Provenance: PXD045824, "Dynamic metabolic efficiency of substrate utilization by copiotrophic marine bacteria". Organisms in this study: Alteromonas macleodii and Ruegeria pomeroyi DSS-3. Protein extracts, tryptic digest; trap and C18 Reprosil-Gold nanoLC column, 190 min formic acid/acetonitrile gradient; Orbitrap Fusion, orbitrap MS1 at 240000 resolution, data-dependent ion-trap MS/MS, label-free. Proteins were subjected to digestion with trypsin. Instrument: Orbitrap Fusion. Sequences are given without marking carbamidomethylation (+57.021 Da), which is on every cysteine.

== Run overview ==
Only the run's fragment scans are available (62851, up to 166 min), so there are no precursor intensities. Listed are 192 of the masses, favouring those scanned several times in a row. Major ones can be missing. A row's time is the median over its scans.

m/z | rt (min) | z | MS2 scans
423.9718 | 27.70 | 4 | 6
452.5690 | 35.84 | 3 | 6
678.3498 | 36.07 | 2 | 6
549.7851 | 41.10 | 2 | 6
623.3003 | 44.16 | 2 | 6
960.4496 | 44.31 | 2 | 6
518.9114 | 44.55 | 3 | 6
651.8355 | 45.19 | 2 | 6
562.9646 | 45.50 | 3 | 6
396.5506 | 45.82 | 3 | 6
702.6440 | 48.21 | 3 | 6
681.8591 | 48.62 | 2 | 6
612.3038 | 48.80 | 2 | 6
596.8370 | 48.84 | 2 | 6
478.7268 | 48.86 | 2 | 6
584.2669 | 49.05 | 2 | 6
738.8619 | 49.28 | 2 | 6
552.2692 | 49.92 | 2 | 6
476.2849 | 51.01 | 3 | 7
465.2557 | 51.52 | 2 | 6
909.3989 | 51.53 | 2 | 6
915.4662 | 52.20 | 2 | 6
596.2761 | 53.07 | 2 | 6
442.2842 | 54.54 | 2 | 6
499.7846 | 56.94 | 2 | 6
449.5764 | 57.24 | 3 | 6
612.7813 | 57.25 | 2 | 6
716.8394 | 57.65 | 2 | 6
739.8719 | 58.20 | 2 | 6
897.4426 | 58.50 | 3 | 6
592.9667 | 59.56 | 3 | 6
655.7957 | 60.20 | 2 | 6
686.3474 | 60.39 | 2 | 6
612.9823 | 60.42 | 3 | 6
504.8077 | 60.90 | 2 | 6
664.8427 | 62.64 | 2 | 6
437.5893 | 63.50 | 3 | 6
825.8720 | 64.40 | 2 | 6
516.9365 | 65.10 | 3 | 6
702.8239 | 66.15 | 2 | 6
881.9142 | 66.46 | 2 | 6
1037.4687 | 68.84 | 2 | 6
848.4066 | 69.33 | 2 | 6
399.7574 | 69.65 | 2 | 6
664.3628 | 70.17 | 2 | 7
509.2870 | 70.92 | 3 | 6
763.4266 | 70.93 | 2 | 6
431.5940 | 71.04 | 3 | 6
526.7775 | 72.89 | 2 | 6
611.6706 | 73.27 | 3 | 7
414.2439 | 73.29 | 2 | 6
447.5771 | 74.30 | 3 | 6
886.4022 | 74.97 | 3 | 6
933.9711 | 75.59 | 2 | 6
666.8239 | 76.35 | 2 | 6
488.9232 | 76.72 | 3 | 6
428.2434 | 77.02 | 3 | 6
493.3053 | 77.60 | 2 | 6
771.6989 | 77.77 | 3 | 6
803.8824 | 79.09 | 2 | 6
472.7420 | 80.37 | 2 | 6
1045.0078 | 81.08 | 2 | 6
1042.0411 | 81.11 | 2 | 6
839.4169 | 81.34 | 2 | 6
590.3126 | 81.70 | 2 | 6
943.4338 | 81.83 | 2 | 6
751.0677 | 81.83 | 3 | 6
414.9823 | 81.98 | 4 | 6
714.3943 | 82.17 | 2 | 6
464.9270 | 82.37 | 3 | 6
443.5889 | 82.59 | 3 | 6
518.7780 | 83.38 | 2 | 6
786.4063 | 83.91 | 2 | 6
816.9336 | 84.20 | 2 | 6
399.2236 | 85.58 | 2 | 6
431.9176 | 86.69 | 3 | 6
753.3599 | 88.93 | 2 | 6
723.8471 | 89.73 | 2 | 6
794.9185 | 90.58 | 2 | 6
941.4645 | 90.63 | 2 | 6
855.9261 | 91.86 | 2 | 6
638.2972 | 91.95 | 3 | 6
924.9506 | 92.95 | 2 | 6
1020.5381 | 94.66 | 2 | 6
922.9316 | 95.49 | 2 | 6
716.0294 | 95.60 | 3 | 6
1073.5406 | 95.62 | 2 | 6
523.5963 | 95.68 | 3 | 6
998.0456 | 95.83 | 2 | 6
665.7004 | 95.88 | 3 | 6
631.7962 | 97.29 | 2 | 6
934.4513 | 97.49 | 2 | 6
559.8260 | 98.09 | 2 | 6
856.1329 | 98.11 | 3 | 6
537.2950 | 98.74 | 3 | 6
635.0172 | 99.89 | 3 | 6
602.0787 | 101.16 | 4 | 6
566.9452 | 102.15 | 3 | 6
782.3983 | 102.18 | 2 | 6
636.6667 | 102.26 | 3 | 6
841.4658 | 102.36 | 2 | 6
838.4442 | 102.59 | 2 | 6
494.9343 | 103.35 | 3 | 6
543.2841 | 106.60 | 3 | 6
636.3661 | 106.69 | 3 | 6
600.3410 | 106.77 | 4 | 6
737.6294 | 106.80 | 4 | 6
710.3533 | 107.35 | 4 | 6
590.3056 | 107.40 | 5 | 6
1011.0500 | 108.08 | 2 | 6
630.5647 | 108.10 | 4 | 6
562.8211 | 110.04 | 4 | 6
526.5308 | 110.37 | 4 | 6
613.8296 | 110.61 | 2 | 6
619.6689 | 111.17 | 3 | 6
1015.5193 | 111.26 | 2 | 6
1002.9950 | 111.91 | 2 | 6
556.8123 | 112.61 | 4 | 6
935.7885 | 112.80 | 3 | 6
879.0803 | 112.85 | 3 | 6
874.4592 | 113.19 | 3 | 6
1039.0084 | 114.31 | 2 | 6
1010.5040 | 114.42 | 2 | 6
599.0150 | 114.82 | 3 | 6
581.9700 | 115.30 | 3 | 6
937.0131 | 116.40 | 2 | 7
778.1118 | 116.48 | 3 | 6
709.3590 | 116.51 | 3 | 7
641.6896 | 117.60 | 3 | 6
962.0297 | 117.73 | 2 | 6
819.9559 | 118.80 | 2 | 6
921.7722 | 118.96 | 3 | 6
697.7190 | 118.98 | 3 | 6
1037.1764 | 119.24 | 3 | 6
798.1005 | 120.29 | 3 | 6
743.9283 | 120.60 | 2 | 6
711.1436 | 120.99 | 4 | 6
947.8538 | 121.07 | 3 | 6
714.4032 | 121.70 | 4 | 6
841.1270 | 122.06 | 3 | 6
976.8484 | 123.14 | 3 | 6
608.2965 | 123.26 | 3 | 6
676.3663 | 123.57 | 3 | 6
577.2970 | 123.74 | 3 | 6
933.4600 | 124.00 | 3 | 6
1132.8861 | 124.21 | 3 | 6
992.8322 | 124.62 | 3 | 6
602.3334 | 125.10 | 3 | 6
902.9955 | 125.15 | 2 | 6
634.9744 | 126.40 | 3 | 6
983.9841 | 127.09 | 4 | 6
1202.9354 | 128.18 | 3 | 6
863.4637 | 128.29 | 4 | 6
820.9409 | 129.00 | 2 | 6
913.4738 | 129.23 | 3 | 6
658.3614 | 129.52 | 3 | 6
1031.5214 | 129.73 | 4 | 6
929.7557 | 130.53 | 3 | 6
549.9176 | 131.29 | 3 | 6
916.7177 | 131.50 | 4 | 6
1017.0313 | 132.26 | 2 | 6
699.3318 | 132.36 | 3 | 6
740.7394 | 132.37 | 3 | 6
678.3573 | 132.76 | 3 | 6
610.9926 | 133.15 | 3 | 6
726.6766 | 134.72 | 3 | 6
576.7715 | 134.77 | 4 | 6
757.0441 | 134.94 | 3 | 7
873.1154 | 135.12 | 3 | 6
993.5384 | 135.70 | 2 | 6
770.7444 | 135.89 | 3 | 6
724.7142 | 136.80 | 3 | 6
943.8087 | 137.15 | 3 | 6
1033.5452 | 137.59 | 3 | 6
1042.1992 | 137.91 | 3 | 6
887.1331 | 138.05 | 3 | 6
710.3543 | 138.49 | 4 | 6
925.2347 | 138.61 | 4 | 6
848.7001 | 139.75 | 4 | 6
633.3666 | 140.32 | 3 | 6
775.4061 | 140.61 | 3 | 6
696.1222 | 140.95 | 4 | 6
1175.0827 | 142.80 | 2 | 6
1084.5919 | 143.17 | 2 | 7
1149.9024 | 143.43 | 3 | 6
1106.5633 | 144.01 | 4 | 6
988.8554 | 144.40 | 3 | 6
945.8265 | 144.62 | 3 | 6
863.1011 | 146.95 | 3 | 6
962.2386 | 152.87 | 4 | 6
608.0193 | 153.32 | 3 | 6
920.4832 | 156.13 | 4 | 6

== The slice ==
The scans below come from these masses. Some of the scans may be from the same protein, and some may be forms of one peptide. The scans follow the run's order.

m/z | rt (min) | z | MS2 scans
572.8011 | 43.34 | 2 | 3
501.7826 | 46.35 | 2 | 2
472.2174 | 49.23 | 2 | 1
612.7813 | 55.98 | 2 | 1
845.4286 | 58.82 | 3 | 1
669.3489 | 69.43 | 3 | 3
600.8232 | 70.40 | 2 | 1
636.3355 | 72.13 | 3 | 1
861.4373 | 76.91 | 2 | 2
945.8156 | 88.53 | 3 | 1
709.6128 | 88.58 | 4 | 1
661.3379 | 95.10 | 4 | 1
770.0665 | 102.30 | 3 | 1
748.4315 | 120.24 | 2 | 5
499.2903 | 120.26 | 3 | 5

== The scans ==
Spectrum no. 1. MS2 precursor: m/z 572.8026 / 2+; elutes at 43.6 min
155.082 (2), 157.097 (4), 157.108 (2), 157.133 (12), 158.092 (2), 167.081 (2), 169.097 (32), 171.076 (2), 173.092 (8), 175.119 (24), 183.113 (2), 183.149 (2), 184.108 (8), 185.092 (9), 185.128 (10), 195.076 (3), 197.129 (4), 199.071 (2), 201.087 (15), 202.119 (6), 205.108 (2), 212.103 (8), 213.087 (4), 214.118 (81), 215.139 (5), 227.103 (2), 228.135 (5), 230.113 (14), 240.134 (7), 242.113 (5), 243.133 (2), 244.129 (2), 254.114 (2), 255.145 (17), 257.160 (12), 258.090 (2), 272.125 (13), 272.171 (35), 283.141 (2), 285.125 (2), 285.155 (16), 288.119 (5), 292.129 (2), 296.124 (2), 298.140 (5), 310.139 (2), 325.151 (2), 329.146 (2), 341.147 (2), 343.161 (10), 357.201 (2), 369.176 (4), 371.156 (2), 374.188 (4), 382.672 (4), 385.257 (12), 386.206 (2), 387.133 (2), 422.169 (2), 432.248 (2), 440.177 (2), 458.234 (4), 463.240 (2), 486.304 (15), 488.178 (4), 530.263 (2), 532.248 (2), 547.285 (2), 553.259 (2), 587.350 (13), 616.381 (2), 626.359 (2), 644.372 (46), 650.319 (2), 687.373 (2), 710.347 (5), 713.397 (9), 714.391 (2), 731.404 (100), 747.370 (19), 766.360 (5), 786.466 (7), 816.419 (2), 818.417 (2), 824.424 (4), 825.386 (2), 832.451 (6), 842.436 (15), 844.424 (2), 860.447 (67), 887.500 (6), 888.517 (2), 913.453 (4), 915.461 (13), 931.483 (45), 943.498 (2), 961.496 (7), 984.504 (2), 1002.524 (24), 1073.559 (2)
Rank 1: AAAAESGTTLPR
Reliability: almost certain, 99%
Also possible: nothing close
What each peak is: y1-H2O+ at 157.108; y1-NH3+ at 158.092; internal AE-CO at 173.092; y1+ at 175.119; internal TL-H2O at 197.129; internal AE at 201.087; b3+ at 214.118; internal TL at 215.139; internal AAE-H2O at 254.114; y2-NH3+ at 255.145; a4+ at 257.160; internal AAE at 272.125; y2+ at 272.171; b4+ at 285.155; internal AES at 288.119; internal AAAE at 343.161; y7-H2O++ at 357.201; y3+ at 385.257; y4+ at 486.304; y5+ at 587.350; y6-H2O+ at 626.359; y6+ at 644.372; y7-H2O+ at 713.397; y7+ at 731.404; y8-H2O+ at 842.436; y8+ at 860.447; y9+ at 931.483; y10-H2O+ at 984.504; y10+ at 1002.524; y11+ at 1073.559

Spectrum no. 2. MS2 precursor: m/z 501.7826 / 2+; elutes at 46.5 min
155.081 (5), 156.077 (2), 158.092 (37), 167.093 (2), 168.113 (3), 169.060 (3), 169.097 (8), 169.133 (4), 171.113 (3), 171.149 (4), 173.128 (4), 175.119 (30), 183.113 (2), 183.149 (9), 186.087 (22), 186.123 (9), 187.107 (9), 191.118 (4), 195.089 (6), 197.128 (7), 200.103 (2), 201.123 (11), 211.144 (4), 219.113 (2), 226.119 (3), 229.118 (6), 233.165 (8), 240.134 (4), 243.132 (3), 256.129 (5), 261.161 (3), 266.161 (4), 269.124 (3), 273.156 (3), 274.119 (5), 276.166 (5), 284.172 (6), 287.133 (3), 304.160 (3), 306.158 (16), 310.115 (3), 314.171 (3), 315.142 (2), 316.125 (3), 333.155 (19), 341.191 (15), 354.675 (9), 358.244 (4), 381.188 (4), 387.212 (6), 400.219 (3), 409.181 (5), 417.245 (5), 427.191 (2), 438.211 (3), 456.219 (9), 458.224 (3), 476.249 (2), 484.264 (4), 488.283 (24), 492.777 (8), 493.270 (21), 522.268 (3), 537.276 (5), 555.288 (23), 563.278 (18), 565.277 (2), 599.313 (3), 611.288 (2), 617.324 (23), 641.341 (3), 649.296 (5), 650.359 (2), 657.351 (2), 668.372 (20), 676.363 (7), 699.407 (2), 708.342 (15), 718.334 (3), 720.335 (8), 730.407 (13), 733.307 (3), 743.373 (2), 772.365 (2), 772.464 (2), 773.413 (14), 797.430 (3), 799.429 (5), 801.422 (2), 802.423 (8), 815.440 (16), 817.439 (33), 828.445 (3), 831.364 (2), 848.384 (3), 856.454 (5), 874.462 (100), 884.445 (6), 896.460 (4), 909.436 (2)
Rank 1: KGSLEALER
Reliability: almost certain, 99%
Also possible: nothing close
What each peak is: y1-NH3+ at 158.092; b2-H2O+ at 168.113; b2-NH3+ at 169.097; internal SL-CO at 173.128; y1+ at 175.119; internal SL-H2O at 183.113; b2+ at 186.123; internal SL at 201.123; internal LE at 243.132; b3-NH3+ at 256.129; b3+ at 273.156; y2-NH3+ at 287.133; y2+ at 304.160; internal LEA at 314.171; y3-NH3+ at 400.219; y3+ at 417.245; y4+ at 488.283; parent-H2O++ at 492.777; parent-NH3++ at 493.270; y5-H2O+ at 599.313; y5+ at 617.324; b7+ at 699.407; y6+ at 730.407; y7-H2O+ at 799.429; y7+ at 817.439; b8+ at 828.445; y8-H2O+ at 856.454; y8+ at 874.462
Apparently also in the isolation window: NAFIVDGHK/2 at m/z 500.76, with b2+ at 186.087; y2+ at 284.172; b3+ at 333.155; y3+ at 341.191; y4+ at 456.219; y5+ at 555.288; y6+ at 668.372; y7+ at 815.440

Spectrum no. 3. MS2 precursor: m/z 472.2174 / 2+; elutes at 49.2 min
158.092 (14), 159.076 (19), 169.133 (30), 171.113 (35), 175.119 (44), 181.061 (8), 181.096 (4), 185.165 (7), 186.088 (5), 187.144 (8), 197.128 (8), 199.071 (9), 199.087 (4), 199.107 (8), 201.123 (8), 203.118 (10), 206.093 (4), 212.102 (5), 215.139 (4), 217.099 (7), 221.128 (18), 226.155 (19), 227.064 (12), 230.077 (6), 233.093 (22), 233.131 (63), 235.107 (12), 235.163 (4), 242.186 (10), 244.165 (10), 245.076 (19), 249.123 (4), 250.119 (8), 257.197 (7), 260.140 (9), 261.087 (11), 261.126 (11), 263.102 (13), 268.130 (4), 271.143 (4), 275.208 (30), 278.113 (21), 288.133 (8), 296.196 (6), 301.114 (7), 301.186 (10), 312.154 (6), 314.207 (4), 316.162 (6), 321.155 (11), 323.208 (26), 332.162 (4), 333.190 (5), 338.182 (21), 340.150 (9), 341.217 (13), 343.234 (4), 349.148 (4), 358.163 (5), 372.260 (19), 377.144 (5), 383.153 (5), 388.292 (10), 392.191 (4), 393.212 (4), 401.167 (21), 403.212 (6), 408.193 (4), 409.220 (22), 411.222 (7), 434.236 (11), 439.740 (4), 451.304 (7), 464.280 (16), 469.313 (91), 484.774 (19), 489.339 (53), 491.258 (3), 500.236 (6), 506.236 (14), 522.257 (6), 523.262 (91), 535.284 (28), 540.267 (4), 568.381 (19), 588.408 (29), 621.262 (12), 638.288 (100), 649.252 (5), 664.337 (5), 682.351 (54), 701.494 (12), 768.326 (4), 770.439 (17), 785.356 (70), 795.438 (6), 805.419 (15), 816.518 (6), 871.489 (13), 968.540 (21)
Rank 1: GTFDNAYR
Reliability: almost certain, 99%
Also possible: nothing close
What each peak is: y1-NH3+ at 158.092; b2+ at 159.076; y1+ at 175.119; b3-H2O+ at 288.133; internal DNA at 301.114; y2-NH3+ at 321.155; y2+ at 338.182; internal NAY at 349.148; internal FDN at 377.144; y3-NH3+ at 392.191; y3+ at 409.220; y4-NH3+ at 506.236; y4+ at 523.262; y5-NH3+ at 621.262; y5+ at 638.288; y6-NH3+ at 768.326; y6+ at 785.356
Apparently also in the isolation window: AVYNPTSDVPPKK/3 at m/z 472.59, with b2+ at 171.113; y2+ at 275.208; y3+ at 372.260; y4+ at 469.313; y5+ at 568.381; y7+ at 770.439; y8+ at 871.489; y9+ at 968.540

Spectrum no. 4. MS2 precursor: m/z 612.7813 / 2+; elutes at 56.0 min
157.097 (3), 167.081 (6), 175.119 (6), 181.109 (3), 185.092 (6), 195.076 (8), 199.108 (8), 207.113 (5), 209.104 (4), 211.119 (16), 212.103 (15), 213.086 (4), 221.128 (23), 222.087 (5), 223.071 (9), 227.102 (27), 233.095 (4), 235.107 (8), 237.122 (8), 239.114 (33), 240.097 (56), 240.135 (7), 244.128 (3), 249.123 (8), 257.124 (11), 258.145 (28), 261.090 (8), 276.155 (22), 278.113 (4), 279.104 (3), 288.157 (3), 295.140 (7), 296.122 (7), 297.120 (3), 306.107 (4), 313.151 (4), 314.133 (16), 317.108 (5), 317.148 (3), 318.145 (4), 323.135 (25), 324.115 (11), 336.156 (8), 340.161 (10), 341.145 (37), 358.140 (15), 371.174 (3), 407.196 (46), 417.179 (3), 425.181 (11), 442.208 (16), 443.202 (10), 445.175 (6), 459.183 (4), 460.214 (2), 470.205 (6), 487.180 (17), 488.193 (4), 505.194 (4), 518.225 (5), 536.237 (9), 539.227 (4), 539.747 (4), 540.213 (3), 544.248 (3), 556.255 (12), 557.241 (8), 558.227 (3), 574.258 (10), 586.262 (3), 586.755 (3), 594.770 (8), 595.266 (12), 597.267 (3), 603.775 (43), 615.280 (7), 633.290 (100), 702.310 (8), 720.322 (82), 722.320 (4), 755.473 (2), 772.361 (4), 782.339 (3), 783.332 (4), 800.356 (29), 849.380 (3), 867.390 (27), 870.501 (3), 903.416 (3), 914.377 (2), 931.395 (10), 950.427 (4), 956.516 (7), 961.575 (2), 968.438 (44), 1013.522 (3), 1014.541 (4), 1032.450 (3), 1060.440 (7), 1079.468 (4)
Rank 1: QQTFSPEMEK
Reliability: almost certain, 99%
Also possible: nothing close
What each peak is: internal SP-CO at 157.097; internal SP-H2O at 167.081; internal SP at 185.092; internal PE-CO at 199.108; internal FS-CO at 207.113; internal TF-CO at 221.128; internal PE at 227.102; internal EM-CO at 233.095; internal FS at 235.107; b2-H2O+ at 239.114; b2-NH3+ at 240.097; internal TF at 249.123; b2+ at 257.124; y2-H2O+ at 258.145; internal EM at 261.090; y2+ at 276.155; internal SPE-H2O at 296.122; internal SPE at 314.133; y5++ at 317.148; internal TFS-H2O at 318.145; internal TFS at 336.156; b3-H2O+ at 340.161; b3-NH3+ at 341.145; internal PEM at 358.140; y3+ at 407.196; internal SPEM at 445.175; y4-H2O+ at 518.225; y4+ at 536.237; y9-H2O++ at 539.747; b5-H2O+ at 574.258; parent-H2O++ at 603.775; y5-H2O+ at 615.280; y5+ at 633.290; y6-H2O+ at 702.310; y6+ at 720.322; b7-H2O+ at 800.356; y7-H2O+ at 849.380; y7+ at 867.390; b8-H2O+ at 931.395; y8-H2O+ at 950.427; y8+ at 968.438; b9-H2O+ at 1060.440; y9-NH3+ at 1079.468

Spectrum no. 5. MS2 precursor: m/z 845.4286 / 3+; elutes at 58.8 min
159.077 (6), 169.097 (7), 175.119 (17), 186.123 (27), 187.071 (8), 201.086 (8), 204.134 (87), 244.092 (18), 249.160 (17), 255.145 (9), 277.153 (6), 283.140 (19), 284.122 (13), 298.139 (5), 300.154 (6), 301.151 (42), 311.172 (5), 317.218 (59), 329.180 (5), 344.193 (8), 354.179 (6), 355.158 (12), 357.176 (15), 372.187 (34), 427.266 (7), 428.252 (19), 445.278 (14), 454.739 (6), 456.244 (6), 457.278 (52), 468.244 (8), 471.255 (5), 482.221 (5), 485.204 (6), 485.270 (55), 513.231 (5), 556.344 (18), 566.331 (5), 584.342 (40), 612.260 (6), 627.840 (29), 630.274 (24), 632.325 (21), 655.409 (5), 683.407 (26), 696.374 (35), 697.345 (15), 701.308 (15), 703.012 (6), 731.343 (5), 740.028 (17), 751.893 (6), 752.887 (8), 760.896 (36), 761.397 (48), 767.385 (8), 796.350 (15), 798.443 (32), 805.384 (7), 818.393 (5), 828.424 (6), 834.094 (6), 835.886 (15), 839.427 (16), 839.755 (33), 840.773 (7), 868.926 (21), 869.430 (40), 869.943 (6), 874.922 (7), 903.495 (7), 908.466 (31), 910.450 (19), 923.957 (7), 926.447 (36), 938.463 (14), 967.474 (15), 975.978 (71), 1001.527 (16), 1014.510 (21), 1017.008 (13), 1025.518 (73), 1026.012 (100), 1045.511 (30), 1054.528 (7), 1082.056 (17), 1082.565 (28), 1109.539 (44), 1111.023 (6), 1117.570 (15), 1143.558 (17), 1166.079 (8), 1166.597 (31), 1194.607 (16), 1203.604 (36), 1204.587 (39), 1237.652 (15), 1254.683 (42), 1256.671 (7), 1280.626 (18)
Rank 1: KGDAIVVDTDEHPRPGTTAEQLGK
Reliability: almost certain, 99%
Also possible: nothing close
What each peak is: internal GT at 159.077; b2-NH3+ at 169.097; b2+ at 186.123; internal DA at 187.071; internal AE at 201.086; y2+ at 204.134; internal GDA at 244.092; b3-H2O+ at 283.140; b3-NH3+ at 284.122; internal DAI at 300.154; b3+ at 301.151; y3+ at 317.218; a4+ at 344.193; b4-H2O+ at 354.179; b4-NH3+ at 355.158; internal GDAI at 357.176; b4+ at 372.187; y4-H2O+ at 427.266; y4-NH3+ at 428.252; y4+ at 445.278; a5+ at 457.278; b5-NH3+ at 468.244; b5+ at 485.270; a6+ at 556.344; b6-H2O+ at 566.331; b6+ at 584.342; y12++ at 627.840; a7+ at 655.409; b7+ at 683.407; y13++ at 696.374; y14-H2O++ at 751.893; y14++ at 760.896; y14++ isotope at 761.397; b14++ at 767.385; b8+ at 798.443; parent-H2O+++ at 839.427; parent-NH3+++ at 839.755; y16++ at 868.926; y16++ isotope at 869.430; y17++ at 926.447; y18-NH3++ at 967.474; y18++ at 975.978; y10+ at 1001.527; b10+ at 1014.510; y19-NH3++ at 1017.008; y19++ at 1025.518; y19++ isotope at 1026.012; b20++ at 1045.511; y20++ at 1082.056; y20++ isotope at 1082.565; b21++ at 1109.539; y21++ at 1117.570; b11+ at 1143.558; b22++ at 1166.079; b23++ at 1194.607; y23++ at 1203.604; y12-NH3+ at 1237.652; y12+ at 1254.683; b12+ at 1280.626

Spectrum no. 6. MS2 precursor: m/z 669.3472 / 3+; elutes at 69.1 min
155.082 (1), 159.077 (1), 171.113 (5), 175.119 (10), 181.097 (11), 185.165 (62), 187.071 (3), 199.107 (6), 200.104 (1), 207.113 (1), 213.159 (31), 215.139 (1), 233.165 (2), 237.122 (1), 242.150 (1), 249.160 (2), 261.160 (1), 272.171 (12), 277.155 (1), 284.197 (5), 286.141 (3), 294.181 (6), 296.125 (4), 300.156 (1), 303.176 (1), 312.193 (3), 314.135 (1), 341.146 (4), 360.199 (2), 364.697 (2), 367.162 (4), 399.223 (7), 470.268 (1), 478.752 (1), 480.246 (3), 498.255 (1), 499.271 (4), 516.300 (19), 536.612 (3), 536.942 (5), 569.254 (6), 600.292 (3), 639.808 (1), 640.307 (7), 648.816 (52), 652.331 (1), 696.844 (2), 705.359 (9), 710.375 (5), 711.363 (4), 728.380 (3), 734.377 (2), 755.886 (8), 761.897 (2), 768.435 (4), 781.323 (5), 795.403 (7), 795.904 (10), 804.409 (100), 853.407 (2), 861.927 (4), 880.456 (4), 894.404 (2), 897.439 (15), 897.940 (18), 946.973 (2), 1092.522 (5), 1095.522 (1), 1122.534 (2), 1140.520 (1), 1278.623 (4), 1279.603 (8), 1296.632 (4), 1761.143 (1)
Rank 1: LVADPTLPGGEVEPDGRQR
Reliability: almost certain, 99%
Also possible: nothing close
What each peak is: internal PG at 155.082; internal AD-CO at 159.077; internal VA at 171.113; y1+ at 175.119; internal PT-H2O at 181.097; a2+ at 185.165; internal AD at 187.071; internal PT at 199.107; b2+ at 213.159; internal TL at 215.139; b3+ at 284.197; internal VAD at 286.141; internal PTL-H2O at 294.181; internal DPT-H2O at 296.125; y2+ at 303.176; internal PTL at 312.193; internal DPT at 314.135; internal PGGE at 341.146; y6++ at 364.697; b4+ at 399.223; y8++ at 478.752; y4-NH3+ at 499.271; y4+ at 516.300; internal PGGEVE at 569.254; y11++ at 600.292; y12-H2O++ at 639.808; y12-NH3++ at 640.307; y12++ at 648.816; y13-NH3++ at 696.844; y13++ at 705.359; y6-H2O+ at 710.375; y6+ at 728.380; y14++ at 755.886; y15-H2O++ at 795.403; y15-NH3++ at 795.904; y15++ at 804.409; y16-NH3++ at 853.407; y16++ at 861.927; y17++ at 897.439; y17++ isotope at 897.940; y18++ at 946.973; y12-H2O+ at 1278.623; y12-NH3+ at 1279.603; y12+ at 1296.632

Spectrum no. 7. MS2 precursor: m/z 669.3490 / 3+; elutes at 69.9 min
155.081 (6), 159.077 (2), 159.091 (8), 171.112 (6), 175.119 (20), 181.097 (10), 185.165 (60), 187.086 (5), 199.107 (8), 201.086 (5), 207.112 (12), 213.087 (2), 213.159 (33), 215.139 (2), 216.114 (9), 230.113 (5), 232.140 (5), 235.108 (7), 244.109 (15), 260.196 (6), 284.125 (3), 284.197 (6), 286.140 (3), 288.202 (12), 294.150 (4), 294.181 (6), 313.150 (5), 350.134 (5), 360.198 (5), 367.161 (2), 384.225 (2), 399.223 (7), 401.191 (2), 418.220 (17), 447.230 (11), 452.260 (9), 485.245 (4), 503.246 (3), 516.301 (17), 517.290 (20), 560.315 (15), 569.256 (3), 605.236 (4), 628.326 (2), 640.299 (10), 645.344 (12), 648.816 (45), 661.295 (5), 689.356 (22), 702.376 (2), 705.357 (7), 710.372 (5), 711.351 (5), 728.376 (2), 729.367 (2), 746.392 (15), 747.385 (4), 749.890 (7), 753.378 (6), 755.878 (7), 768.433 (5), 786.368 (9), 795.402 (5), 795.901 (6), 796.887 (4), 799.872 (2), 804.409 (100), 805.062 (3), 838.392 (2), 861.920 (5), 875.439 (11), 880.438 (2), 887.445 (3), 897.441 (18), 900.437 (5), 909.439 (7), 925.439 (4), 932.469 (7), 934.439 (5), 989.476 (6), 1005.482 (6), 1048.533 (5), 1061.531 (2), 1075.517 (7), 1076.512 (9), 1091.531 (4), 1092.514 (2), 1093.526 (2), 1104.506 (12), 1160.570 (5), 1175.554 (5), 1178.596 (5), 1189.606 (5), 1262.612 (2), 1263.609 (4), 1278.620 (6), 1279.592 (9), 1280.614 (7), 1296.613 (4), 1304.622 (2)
Same precursor as scan 6. Shared peaks include that scan's y6+, y12+, y12++, y13++, y14++, y15++, y16++ and y17++.
Rank 1: LVADPTLPGGEVEPDGRQR
Reliability: almost certain, 99%
Also possible: nothing close
What each peak is: internal PG at 155.081; internal VA at 171.112; y1+ at 175.119; internal PT-H2O at 181.097; a2+ at 185.165; internal PT at 199.107; internal DP at 213.087; b2+ at 213.159; internal TL at 215.139; internal ADP at 284.125; b3+ at 284.197; internal VAD at 286.140; b4+ at 399.223; y4+ at 516.301; internal PGGEVE at 569.256; y12-NH3++ at 640.299; y12++ at 648.816; y13++ at 705.357; y6-H2O+ at 710.372; y6-NH3+ at 711.351; y6+ at 728.376; y14++ at 755.878; y15-H2O++ at 795.402; y15-NH3++ at 795.901; y15++ at 804.409; y16++ at 861.920; y17++ at 897.441; y12-H2O+ at 1278.620; y12-NH3+ at 1279.592; y12+ at 1296.613
Apparently also in the isolation window: YADNWELSQGR/2 at m/z 669.81, with y2+ at 232.140; b2+ at 235.108; b3+ at 350.134; y3+ at 360.198; y4+ at 447.230; y5+ at 560.315; y6+ at 689.356; y7+ at 875.439; y8+ at 989.476; y9+ at 1104.506

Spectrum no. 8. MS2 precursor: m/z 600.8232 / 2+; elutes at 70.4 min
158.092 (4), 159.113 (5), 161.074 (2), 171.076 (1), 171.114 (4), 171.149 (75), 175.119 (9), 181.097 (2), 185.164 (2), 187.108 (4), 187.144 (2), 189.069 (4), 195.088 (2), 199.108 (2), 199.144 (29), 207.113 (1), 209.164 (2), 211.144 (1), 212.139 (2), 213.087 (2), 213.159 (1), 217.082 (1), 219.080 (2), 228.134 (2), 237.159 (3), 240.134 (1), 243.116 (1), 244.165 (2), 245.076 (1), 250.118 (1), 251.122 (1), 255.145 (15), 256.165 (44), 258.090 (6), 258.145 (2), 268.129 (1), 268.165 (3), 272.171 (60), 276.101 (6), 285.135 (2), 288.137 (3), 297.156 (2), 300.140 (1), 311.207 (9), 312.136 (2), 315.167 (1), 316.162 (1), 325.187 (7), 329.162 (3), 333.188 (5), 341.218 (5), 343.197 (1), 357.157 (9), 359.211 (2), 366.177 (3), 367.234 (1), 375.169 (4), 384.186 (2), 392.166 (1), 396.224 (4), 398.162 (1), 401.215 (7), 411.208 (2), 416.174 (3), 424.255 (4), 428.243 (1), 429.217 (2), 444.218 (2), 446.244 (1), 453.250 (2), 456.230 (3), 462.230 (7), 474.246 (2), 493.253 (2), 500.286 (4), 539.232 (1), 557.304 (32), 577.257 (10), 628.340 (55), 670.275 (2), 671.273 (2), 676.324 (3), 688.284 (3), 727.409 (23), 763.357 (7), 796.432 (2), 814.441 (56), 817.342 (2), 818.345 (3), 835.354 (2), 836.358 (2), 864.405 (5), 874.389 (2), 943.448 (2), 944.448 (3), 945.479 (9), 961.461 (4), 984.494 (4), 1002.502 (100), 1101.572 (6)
Rank 1: VVGMSVAGVEPR
Reliability: almost certain, 99%
Also possible: nothing close
What each peak is: y1-NH3+ at 158.092; internal SV-CO at 159.113; internal GM-CO at 161.074; internal VA at 171.114; a2+ at 171.149; y1+ at 175.119; internal SV at 187.108; internal GM at 189.069; b2+ at 199.144; internal MS at 219.080; internal VAG at 228.134; internal SVA-H2O at 240.134; y2-NH3+ at 255.145; b3+ at 256.165; internal GMS-H2O at 258.090; internal SVA at 258.145; y2+ at 272.171; internal GMS at 276.101; internal VGM at 288.137; internal SVAG at 315.167; internal VGMS at 375.169; y3-NH3+ at 384.186; y3+ at 401.215; b5-H2O+ at 456.230; y4+ at 500.286; y5+ at 557.304; y6+ at 628.340; y7+ at 727.409; y8-H2O+ at 796.432; y8+ at 814.441; y9+ at 945.479; y10-H2O+ at 984.494; y10+ at 1002.502; y11+ at 1101.572
Apparently also in the isolation window: MFHGQSFPTSVDETGR/3 at m/z 599.27, with y3+ at 333.188; b3+ at 416.174; y4+ at 462.230; y5+ at 577.257; y6+ at 676.324; b6+ at 688.284; y7+ at 763.357; b7+ at 835.354; y8+ at 864.405; y9+ at 961.461

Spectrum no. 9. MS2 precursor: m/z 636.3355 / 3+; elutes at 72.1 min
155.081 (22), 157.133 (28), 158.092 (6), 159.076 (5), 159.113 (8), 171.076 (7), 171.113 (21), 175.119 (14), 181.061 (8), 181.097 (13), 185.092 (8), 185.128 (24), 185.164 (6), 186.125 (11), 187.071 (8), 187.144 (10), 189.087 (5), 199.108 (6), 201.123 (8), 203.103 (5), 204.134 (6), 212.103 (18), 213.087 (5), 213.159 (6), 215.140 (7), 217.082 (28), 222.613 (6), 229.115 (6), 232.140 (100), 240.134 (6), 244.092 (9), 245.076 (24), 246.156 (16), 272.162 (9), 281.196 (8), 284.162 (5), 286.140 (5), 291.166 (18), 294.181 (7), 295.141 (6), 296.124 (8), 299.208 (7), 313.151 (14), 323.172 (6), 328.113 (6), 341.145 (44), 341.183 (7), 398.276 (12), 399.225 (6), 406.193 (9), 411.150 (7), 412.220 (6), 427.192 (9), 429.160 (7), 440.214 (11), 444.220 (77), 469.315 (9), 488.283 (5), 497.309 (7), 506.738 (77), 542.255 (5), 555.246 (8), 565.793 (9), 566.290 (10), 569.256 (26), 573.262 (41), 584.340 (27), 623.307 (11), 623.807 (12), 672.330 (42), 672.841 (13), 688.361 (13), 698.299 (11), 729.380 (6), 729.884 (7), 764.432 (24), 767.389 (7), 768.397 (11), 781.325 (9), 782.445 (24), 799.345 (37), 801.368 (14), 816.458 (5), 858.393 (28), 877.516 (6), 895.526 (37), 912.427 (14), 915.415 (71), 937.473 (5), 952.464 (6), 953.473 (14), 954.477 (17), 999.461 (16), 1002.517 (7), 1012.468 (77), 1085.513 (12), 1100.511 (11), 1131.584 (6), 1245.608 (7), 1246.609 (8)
Rank 1: GKLVADPTLPGGEVEPDGR
Reliability: almost certain, 99%
Also possible: nothing close
What each peak is: internal PG at 155.081; y1-NH3+ at 158.092; internal AD-CO at 159.076; internal VA at 171.113; y1+ at 175.119; internal PT-H2O at 181.097; internal DP-CO at 185.092; internal LV-CO at 185.164; b2+ at 186.125; internal AD at 187.071; internal TL-CO at 187.144; internal PT at 199.108; internal PGG at 212.103; internal DP at 213.087; internal LV at 213.159; internal TL at 215.140; y4++ at 222.613; y2+ at 232.140; internal GGE at 244.092; b3-H2O+ at 281.196; b6-NH3++ at 284.162; internal VAD at 286.140; b3+ at 299.208; internal PGGE at 341.145; b4+ at 398.276; internal LVAD at 399.225; y4-NH3+ at 427.192; internal PGGEV at 440.214; y4+ at 444.220; b5+ at 469.315; b10-NH3++ at 488.283; y10++ at 506.738; y5-H2O+ at 555.246; internal PGGEVE at 569.256; y5+ at 573.262; b6+ at 584.340; y6+ at 672.330; b8-H2O+ at 764.432; b8+ at 782.445; y7+ at 801.368; y8+ at 858.393; b9-H2O+ at 877.516; b9+ at 895.526; y9+ at 915.415; y10+ at 1012.468

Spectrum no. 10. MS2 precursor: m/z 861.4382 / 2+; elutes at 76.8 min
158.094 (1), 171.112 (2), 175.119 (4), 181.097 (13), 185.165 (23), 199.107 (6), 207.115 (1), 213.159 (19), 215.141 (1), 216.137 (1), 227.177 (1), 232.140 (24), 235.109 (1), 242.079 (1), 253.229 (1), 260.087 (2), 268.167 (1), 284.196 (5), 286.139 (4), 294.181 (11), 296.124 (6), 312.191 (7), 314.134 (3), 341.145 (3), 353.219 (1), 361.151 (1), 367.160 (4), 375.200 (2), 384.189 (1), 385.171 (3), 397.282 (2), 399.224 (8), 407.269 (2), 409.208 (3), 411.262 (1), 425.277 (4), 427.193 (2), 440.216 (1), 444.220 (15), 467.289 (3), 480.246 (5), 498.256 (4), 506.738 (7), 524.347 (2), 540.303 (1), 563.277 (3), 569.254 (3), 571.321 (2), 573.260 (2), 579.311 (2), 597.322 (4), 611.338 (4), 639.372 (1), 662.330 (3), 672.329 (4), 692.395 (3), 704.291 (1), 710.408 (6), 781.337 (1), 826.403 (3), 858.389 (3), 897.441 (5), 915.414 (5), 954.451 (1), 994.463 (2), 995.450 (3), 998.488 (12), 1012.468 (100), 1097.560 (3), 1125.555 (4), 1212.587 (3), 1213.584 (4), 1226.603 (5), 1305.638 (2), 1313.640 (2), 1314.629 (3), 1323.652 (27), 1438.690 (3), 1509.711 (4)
Relative to scan 9, this peptide measures about 185.12 Da lighter. Recurring here: scan 9's y2+, y4+, y5+, y6+, y8+, y9+, y10+ and y10++. Shifted by that mass: scan 9's b4+ to 213.159 (b2+ here), b5+ to 284.196 (b3+ here), b6+ to 399.224 (b4+ here), b8+ to 597.322 (b6+ here), b9+ to 710.408 (b7+ here).
Rank 1: LVADPTLPGGEVEPDGR
Reliability: almost certain, 99%
Also possible: nothing close
What each peak is: y1-NH3+ at 158.094; internal VA at 171.112; y1+ at 175.119; internal PT-H2O at 181.097; a2+ at 185.165; internal PT at 199.107; b2+ at 213.159; internal TL at 215.141; y2+ at 232.140; internal LPG at 268.167; b3+ at 284.196; internal VAD at 286.139; internal PTL-H2O at 294.181; internal DPT-H2O at 296.124; internal PTL at 312.191; internal DPT at 314.134; internal PGGE at 341.145; internal ADPT at 385.171; b4+ at 399.224; y4-NH3+ at 427.193; internal PGGEV at 440.216; y4+ at 444.220; y10++ at 506.738; y11++ at 563.277; internal PGGEVE at 569.254; y5+ at 573.260; b6-H2O+ at 579.311; b6+ at 597.322; y13++ at 662.330; y6+ at 672.329; b7-H2O+ at 692.395; b7+ at 710.408; y8+ at 858.389; y9+ at 915.414; y10-H2O+ at 994.463; y10-NH3+ at 995.450; y10+ at 1012.468; y11+ at 1125.555; y12+ at 1226.603; y13-H2O+ at 1305.638; y13+ at 1323.652; y14+ at 1438.690; y15+ at 1509.711

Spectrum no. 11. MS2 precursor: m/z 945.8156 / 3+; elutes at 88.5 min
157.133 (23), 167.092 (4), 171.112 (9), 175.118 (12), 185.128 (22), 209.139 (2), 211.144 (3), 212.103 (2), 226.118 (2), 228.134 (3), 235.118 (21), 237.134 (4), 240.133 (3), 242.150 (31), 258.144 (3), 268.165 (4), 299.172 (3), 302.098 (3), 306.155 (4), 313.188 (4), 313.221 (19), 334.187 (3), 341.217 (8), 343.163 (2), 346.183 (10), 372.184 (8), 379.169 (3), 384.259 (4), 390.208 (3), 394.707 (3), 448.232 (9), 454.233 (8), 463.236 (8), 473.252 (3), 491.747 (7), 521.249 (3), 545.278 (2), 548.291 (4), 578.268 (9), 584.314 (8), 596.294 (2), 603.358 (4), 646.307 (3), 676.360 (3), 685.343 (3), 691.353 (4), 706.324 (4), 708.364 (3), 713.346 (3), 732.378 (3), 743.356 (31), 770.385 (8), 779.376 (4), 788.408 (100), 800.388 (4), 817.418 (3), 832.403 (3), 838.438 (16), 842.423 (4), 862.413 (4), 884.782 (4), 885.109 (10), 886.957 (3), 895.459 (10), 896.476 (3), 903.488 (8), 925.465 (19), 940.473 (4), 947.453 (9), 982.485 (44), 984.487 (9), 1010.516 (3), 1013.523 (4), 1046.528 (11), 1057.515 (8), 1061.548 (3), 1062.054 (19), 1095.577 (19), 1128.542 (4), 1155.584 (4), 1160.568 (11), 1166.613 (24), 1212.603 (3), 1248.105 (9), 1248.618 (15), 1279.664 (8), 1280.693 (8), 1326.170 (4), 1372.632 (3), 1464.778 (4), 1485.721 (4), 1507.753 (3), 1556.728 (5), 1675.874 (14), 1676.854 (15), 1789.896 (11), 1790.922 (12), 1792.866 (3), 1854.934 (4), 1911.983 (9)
Rank 1: ALGVADDAPHVNPNGGAIAIGHPLGMSGAR
Reliability: almost certain, 99%
Also possible: nothing close
What each peak is: a2+ at 157.133; internal LG at 171.112; y1+ at 175.118; b2+ at 185.128; internal HV-CO at 209.139; internal PL at 211.144; internal NP at 212.103; internal GVA at 228.134; internal PH at 235.118; internal HV at 237.134; b3+ at 242.150; internal PLG at 268.165; internal GGAI at 299.172; internal ADD at 302.098; internal APH at 306.155; internal GAIA at 313.188; a4+ at 313.221; internal PHV at 334.187; b4+ at 341.217; internal GVAD at 343.163; y7++ at 346.183; y4+ at 390.208; y8++ at 394.707; internal PHVN at 448.232; y9-H2O++ at 454.233; y9++ at 463.236; y10++ at 491.747; y5+ at 521.249; y11++ at 548.291; y6+ at 578.268; y7+ at 691.353; b15-NH3++ at 706.324; b8+ at 713.346; b16++ at 743.356; y8-H2O+ at 770.385; y8+ at 788.408; y18++ at 838.438; b19-NH3++ at 862.413; y19-NH3++ at 886.957; y19++ at 895.459; y9+ at 925.465; b10+ at 947.453; y10+ at 982.485; y21++ at 1013.523; b11+ at 1046.528; y22++ at 1062.054; y11+ at 1095.577; b12+ at 1160.568; y12+ at 1166.613; y25++ at 1212.603; y26++ at 1248.105; y26++ isotope at 1248.618; y28++ at 1326.170; y16+ at 1464.778; b16+ at 1485.721; b17+ at 1556.728; y18+ at 1675.874; y19+ at 1789.896

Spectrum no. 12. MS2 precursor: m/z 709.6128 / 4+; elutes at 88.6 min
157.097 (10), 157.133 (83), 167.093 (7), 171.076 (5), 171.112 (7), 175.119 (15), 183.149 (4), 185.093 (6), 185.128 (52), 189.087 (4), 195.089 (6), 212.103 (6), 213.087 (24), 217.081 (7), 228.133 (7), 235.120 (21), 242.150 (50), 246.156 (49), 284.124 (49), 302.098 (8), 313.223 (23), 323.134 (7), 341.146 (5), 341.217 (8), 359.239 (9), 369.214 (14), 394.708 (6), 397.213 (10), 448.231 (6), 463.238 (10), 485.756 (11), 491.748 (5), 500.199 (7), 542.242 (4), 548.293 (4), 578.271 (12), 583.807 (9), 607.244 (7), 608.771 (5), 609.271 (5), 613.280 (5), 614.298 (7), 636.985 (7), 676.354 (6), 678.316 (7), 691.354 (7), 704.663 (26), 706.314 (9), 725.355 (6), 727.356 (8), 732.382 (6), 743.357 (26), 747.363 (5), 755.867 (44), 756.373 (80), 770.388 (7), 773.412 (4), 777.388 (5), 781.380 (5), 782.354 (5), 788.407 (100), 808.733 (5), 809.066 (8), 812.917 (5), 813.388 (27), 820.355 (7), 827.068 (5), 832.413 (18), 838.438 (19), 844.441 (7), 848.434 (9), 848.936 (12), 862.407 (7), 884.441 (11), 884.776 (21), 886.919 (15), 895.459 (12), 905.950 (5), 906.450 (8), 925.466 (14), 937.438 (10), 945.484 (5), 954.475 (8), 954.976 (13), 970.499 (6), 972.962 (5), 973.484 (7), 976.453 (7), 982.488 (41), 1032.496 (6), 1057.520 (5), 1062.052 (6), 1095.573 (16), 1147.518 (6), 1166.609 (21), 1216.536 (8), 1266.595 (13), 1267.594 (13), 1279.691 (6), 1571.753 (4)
Same neutral mass as scan 11, in a different charge state and at about the same time. Shared peaks include that scan's y10+, y10++, y11+, y11++, y12+, y18++, y19++ and y22++.
Rank 1: ALGVADDAPHVNPNGGAIAIGHPLGMSGAR
Reliability: almost certain, 99%
Also possible: nothing close
What each peak is: internal GV at 157.097; a2+ at 157.133; internal GH-CO at 167.093; internal LG at 171.112; y1+ at 175.119; b2+ at 185.128; internal GH at 195.089; internal NP at 212.103; internal GVA at 228.133; internal PH at 235.120; b3+ at 242.150; y2+ at 246.156; internal DAP at 284.124; internal ADD at 302.098; a4+ at 313.223; b4+ at 341.217; y8++ at 394.708; internal PHVN at 448.231; y9++ at 463.238; y10++ at 491.748; y11++ at 548.293; y6+ at 578.271; y12++ at 583.807; y7+ at 691.354; b16++ at 743.357; y24+++ at 770.388; y8+ at 788.407; y25+++ at 808.733; y25+++ isotope at 809.066; y26+++ at 832.413; y18++ at 838.438; y28+++ at 884.441; y28+++ isotope at 884.776; y19++ at 895.459; y9+ at 925.466; y10+ at 982.488; y22++ at 1062.052; y11+ at 1095.573; y12+ at 1166.609; y13+ at 1279.691

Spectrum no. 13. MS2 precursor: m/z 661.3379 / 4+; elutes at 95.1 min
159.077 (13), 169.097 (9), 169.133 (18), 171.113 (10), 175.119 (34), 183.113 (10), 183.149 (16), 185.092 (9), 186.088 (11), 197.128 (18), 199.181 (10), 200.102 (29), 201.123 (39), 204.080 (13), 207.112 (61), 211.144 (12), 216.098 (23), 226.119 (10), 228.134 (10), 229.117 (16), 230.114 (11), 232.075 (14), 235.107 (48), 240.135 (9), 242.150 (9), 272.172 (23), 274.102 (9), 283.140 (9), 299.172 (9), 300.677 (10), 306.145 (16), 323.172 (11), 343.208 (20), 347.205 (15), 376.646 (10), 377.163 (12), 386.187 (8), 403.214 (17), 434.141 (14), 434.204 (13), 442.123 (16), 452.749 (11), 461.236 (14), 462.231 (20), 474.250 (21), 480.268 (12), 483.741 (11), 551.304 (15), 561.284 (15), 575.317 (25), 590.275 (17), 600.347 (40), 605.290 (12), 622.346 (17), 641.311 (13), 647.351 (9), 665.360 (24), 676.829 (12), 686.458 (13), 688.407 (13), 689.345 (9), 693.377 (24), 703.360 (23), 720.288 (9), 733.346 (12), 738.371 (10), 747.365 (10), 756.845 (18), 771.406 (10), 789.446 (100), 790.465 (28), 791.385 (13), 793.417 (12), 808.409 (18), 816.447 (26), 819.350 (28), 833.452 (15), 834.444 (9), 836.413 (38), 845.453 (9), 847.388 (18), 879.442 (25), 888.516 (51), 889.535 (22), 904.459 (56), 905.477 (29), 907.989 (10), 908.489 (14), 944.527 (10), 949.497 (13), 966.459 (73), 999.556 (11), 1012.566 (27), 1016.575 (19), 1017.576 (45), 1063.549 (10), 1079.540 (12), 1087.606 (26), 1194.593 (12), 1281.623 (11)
Rank 1: IIAHTEPAAILCASDISADAAAHAPR
Reliability: almost certain, 99%
Also possible: nothing close
What each peak is: y1+ at 175.119; a2+ at 199.181; internal PAA at 240.135; y2+ at 272.172; internal ASD at 274.102; y3+ at 343.208; b9++ at 452.749; y4+ at 480.268; y10++ at 483.741; y5+ at 551.304; y6+ at 622.346; y13++ at 641.311; b6-H2O+ at 647.351; b6+ at 665.360; y14++ at 676.829; y7+ at 693.377; y15++ at 756.845; y8-NH3+ at 791.385; y8+ at 808.409; b8+ at 833.452; y9+ at 879.442; b10-H2O+ at 999.556; b10+ at 1017.576; y12+ at 1194.593; y13+ at 1281.623
Apparently also in the isolation window: DTDKEMVFIGGGAGMAPMR/3 at m/z 661.64, with y3+ at 403.214; y4+ at 474.250; y5+ at 605.290; b6+ at 720.288; y7+ at 733.346; b7+ at 819.350; y9+ at 847.388

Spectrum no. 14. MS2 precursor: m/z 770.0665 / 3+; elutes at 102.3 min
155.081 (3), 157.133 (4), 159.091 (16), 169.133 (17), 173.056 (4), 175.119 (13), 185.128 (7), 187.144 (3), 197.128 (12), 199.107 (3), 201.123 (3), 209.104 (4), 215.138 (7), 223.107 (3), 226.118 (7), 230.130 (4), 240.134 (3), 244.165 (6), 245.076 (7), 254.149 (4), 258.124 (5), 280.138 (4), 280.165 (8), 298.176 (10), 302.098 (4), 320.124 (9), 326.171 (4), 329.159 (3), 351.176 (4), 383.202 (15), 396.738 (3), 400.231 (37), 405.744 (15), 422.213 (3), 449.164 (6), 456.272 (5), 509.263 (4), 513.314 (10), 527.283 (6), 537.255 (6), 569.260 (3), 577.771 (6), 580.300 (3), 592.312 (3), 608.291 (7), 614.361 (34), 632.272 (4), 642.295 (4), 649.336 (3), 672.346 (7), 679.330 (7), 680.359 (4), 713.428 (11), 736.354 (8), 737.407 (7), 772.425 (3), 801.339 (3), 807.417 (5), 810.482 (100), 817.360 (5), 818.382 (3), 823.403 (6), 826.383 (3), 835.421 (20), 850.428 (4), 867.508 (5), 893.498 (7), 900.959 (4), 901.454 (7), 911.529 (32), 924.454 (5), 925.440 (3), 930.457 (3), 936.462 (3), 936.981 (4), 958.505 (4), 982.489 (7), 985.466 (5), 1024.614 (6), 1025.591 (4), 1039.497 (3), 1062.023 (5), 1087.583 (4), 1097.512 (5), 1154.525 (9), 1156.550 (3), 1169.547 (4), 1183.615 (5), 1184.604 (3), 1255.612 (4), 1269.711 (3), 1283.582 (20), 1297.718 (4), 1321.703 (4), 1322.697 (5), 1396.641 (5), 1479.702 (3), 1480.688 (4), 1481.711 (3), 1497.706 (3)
Rank 1: WAAAHAAGVFGDEITPVTIPQR at M+1
Reliability: almost certain, 99%
Also possible: nothing close
What each peak is: immonium W at 159.091; internal PV-CO at 169.133; internal GD at 173.056; y1+ at 175.119; internal IT-CO at 187.144; internal PV at 197.128; internal TP at 199.107; internal VT at 201.123; internal AH at 209.104; internal IT at 215.138; internal PQ at 226.118; a2+ at 230.130; internal DE at 245.076; b2+ at 258.124; internal AAH at 280.138; internal TPV-H2O at 280.165; internal TPV at 298.176; internal GDE at 302.098; internal FGD at 320.124; b3+ at 329.159; internal AAAH at 351.176; y3-NH3+ at 383.202; y7-H2O++ at 396.738; y3+ at 400.231; y7++ at 405.744; internal FGDE at 449.164; y8++ at 456.272; a5+ at 509.263; y4+ at 513.314; b5+ at 537.255; b12++ at 577.771; a6+ at 580.300; b6+ at 608.291; y5+ at 614.361; b13++ at 642.295; b7+ at 679.330; y6+ at 713.428; b8+ at 736.354; y7+ at 810.482; b9+ at 835.421; y8+ at 911.529; b10+ at 982.489; y9+ at 1024.614; b12+ at 1154.525; b13+ at 1283.582; b15-H2O+ at 1479.702; b15+ at 1497.706

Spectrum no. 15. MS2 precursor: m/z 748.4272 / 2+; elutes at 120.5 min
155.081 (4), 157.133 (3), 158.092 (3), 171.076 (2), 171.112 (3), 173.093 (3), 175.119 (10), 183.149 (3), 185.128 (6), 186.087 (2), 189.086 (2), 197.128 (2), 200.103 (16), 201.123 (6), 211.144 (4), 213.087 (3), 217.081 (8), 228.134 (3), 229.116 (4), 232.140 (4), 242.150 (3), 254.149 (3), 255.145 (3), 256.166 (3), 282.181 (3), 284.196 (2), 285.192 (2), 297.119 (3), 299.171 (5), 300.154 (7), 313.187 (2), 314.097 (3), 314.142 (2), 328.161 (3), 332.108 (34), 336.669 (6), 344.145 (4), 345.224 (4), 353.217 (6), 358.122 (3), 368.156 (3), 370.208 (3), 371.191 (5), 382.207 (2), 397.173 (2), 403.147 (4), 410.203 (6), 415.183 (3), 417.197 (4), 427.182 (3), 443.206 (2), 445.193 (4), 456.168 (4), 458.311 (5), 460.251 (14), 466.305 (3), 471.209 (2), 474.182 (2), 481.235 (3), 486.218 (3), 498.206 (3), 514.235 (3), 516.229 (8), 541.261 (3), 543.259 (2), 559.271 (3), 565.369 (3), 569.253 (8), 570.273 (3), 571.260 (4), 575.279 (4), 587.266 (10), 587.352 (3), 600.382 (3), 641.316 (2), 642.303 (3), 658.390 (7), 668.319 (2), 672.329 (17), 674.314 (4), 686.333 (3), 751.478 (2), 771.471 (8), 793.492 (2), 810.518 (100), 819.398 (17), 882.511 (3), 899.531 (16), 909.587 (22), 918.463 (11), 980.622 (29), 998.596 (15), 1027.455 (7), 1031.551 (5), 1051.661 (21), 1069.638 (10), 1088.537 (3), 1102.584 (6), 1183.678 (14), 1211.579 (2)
Rank 1: TDDLAAVPLAALVAR
Reliability: almost certain, 99%
Also possible: nothing close
What each peak is: internal LA-CO at 157.133; y1-NH3+ at 158.092; internal AV at 171.112; y1+ at 175.119; internal PL-CO at 183.149; internal LA at 185.128; a2+ at 189.086; internal VP at 197.128; internal DL-CO at 201.123; internal PL at 211.144; b2+ at 217.081; internal DL at 229.116; internal AAV at 242.150; internal LAA at 256.166; internal PLA at 282.181; internal ALV at 284.196; internal DLA at 300.154; b3-H2O+ at 314.097; b3+ at 332.108; internal DDL at 344.145; y3+ at 345.224; internal PLAA at 353.217; internal DLAA at 371.191; internal DDLA at 415.183; a4+ at 417.197; b4-H2O+ at 427.182; b4+ at 445.193; y4+ at 458.311; internal PLAAL at 466.305; b5+ at 516.229; a6+ at 559.271; internal PLAALV at 565.369; b6-H2O+ at 569.253; b6+ at 587.266; y6+ at 600.382; b7-H2O+ at 668.319; b7+ at 686.333; y8-NH3+ at 793.492; y8+ at 810.518; y9+ at 909.587; y10+ at 980.622; y11+ at 1051.661
Apparently also in the isolation window: GAALNAVQIAELLGR/2 at m/z 748.43, with b3+ at 200.103; y2+ at 232.140; b4+ at 313.187; y5+ at 587.352; y6+ at 658.390; y7+ at 771.471; y8+ at 899.531; y9+ at 998.596; y10+ at 1069.638; y11+ at 1183.678

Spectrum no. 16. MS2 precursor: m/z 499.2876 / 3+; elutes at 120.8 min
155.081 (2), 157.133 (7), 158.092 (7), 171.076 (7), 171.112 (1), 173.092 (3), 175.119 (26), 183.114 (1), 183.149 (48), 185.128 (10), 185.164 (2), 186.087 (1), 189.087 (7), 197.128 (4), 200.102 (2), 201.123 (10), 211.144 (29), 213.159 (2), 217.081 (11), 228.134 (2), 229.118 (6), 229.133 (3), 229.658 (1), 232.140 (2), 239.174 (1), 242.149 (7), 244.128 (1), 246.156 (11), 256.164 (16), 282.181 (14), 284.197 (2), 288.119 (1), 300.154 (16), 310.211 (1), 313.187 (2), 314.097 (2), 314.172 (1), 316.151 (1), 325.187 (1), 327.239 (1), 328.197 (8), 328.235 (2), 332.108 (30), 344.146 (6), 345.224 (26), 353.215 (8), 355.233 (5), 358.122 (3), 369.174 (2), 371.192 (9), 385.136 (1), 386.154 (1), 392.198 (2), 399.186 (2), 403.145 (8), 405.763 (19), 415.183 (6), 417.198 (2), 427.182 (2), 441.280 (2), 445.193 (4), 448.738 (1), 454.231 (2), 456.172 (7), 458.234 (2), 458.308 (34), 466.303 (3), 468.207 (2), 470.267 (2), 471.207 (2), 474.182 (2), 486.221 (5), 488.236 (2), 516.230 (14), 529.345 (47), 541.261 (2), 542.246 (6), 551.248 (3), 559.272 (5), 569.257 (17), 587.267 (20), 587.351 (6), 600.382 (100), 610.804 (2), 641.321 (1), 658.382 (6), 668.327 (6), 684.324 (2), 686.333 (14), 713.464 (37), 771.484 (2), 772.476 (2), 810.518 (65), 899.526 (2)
Same neutral mass as scan 15, in a different charge state and at about the same time. The peaks in common include that scan's b5+, b6+, b7+, y1+, y3+, y4+, y6+ and y8+.
Rank 1: TDDLAAVPLAALVAR
Reliability: almost certain, 99%
Also possible: nothing close
What each peak is: internal LA-CO at 157.133; y1-NH3+ at 158.092; internal AV at 171.112; y1+ at 175.119; internal PL-CO at 183.149; internal LA at 185.128; internal LV-CO at 185.164; a2+ at 189.087; internal VP at 197.128; internal DL-CO at 201.123; internal PL at 211.144; internal LV at 213.159; b2+ at 217.081; internal DL at 229.118; y4++ at 229.658; internal AAV at 242.149; y2+ at 246.156; internal LAA at 256.164; internal PLA at 282.181; internal ALV at 284.197; internal DLA at 300.154; internal VPL at 310.211; b3-H2O+ at 314.097; y3-NH3+ at 328.197; b3+ at 332.108; internal DDL at 344.146; y3+ at 345.224; internal PLAA at 353.215; internal LAAV at 355.233; internal DLAA at 371.192; y8++ at 405.763; internal DDLA at 415.183; a4+ at 417.198; b4-H2O+ at 427.182; y4-NH3+ at 441.280; b4+ at 445.193; y4+ at 458.308; internal PLAAL at 466.303; a5+ at 488.236; b5+ at 516.230; y5+ at 529.345; a6+ at 559.272; b6-H2O+ at 569.257; b6+ at 587.267; y6+ at 600.382; b7-H2O+ at 668.327; b7+ at 686.333; y7+ at 713.464; y8+ at 810.518
Apparently also in the isolation window: GAALNAVQIAELLGR/3 at m/z 499.29, with b3+ at 200.102; y2+ at 232.140; b4+ at 313.187; y5+ at 587.351; y8+ at 899.526

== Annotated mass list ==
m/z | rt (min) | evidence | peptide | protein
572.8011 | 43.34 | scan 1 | AAAAESGTTLPR | repA
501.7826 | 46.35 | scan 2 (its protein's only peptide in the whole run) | KGSLEALER | Uncharacterized protein (Q5LTX9) (rests on one peptide)
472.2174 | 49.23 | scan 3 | GTFDNAYR | repA
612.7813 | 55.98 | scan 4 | QQTFSPEMEK | repA
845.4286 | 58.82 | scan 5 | KGDAIVVDTDEHPRPGTTAEQLGK | Beta-ketoadipyl-CoA thiolase (Q5LVE4)
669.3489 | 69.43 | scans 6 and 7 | LVADPTLPGGEVEPDGRQR | repA
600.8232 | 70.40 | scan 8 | VVGMSVAGVEPR | Beta-ketoadipyl-CoA thiolase (Q5LVE4)
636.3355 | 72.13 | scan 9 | GKLVADPTLPGGEVEPDGR | repA
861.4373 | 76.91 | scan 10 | LVADPTLPGGEVEPDGR | repA
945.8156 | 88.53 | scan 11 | ALGVADDAPHVNPNGGAIAIGHPLGMSGAR | Beta-ketoadipyl-CoA thiolase (Q5LVE4)
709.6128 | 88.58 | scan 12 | ALGVADDAPHVNPNGGAIAIGHPLGMSGAR | Beta-ketoadipyl-CoA thiolase (Q5LVE4)
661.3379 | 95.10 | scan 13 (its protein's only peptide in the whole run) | IIAHTEPAAILCASDISADAAAHAPR | Long-chain-fatty-acid--CoA ligase, putative (Q5LVC4) (rests on one peptide)
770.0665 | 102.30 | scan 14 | WAAAHAAGVFGDEITPVTIPQR at M+1 | Beta-ketoadipyl-CoA thiolase (Q5LVE4)
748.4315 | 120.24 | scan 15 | TDDLAAVPLAALVAR | Beta-ketoadipyl-CoA thiolase (Q5LVE4)
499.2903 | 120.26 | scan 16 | TDDLAAVPLAALVAR | Beta-ketoadipyl-CoA thiolase (Q5LVE4)

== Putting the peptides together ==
- Scans 1, 3, 4, 6, 7, 9 and 10: 6 peptides of Replication protein (repA, Q5LKS5). These scans cover residues 23-32, 56-76, 184-195 and 411-418 of its 435 residues.
- Scans 5, 8, 11, 12, 14, 15 and 16: 5 peptides of Beta-ketoadipyl-CoA thiolase (SPO0758, Q5LVE4). These scans cover residues 25-39, 191-236, 281-292 and 335-364 of its 400 residues.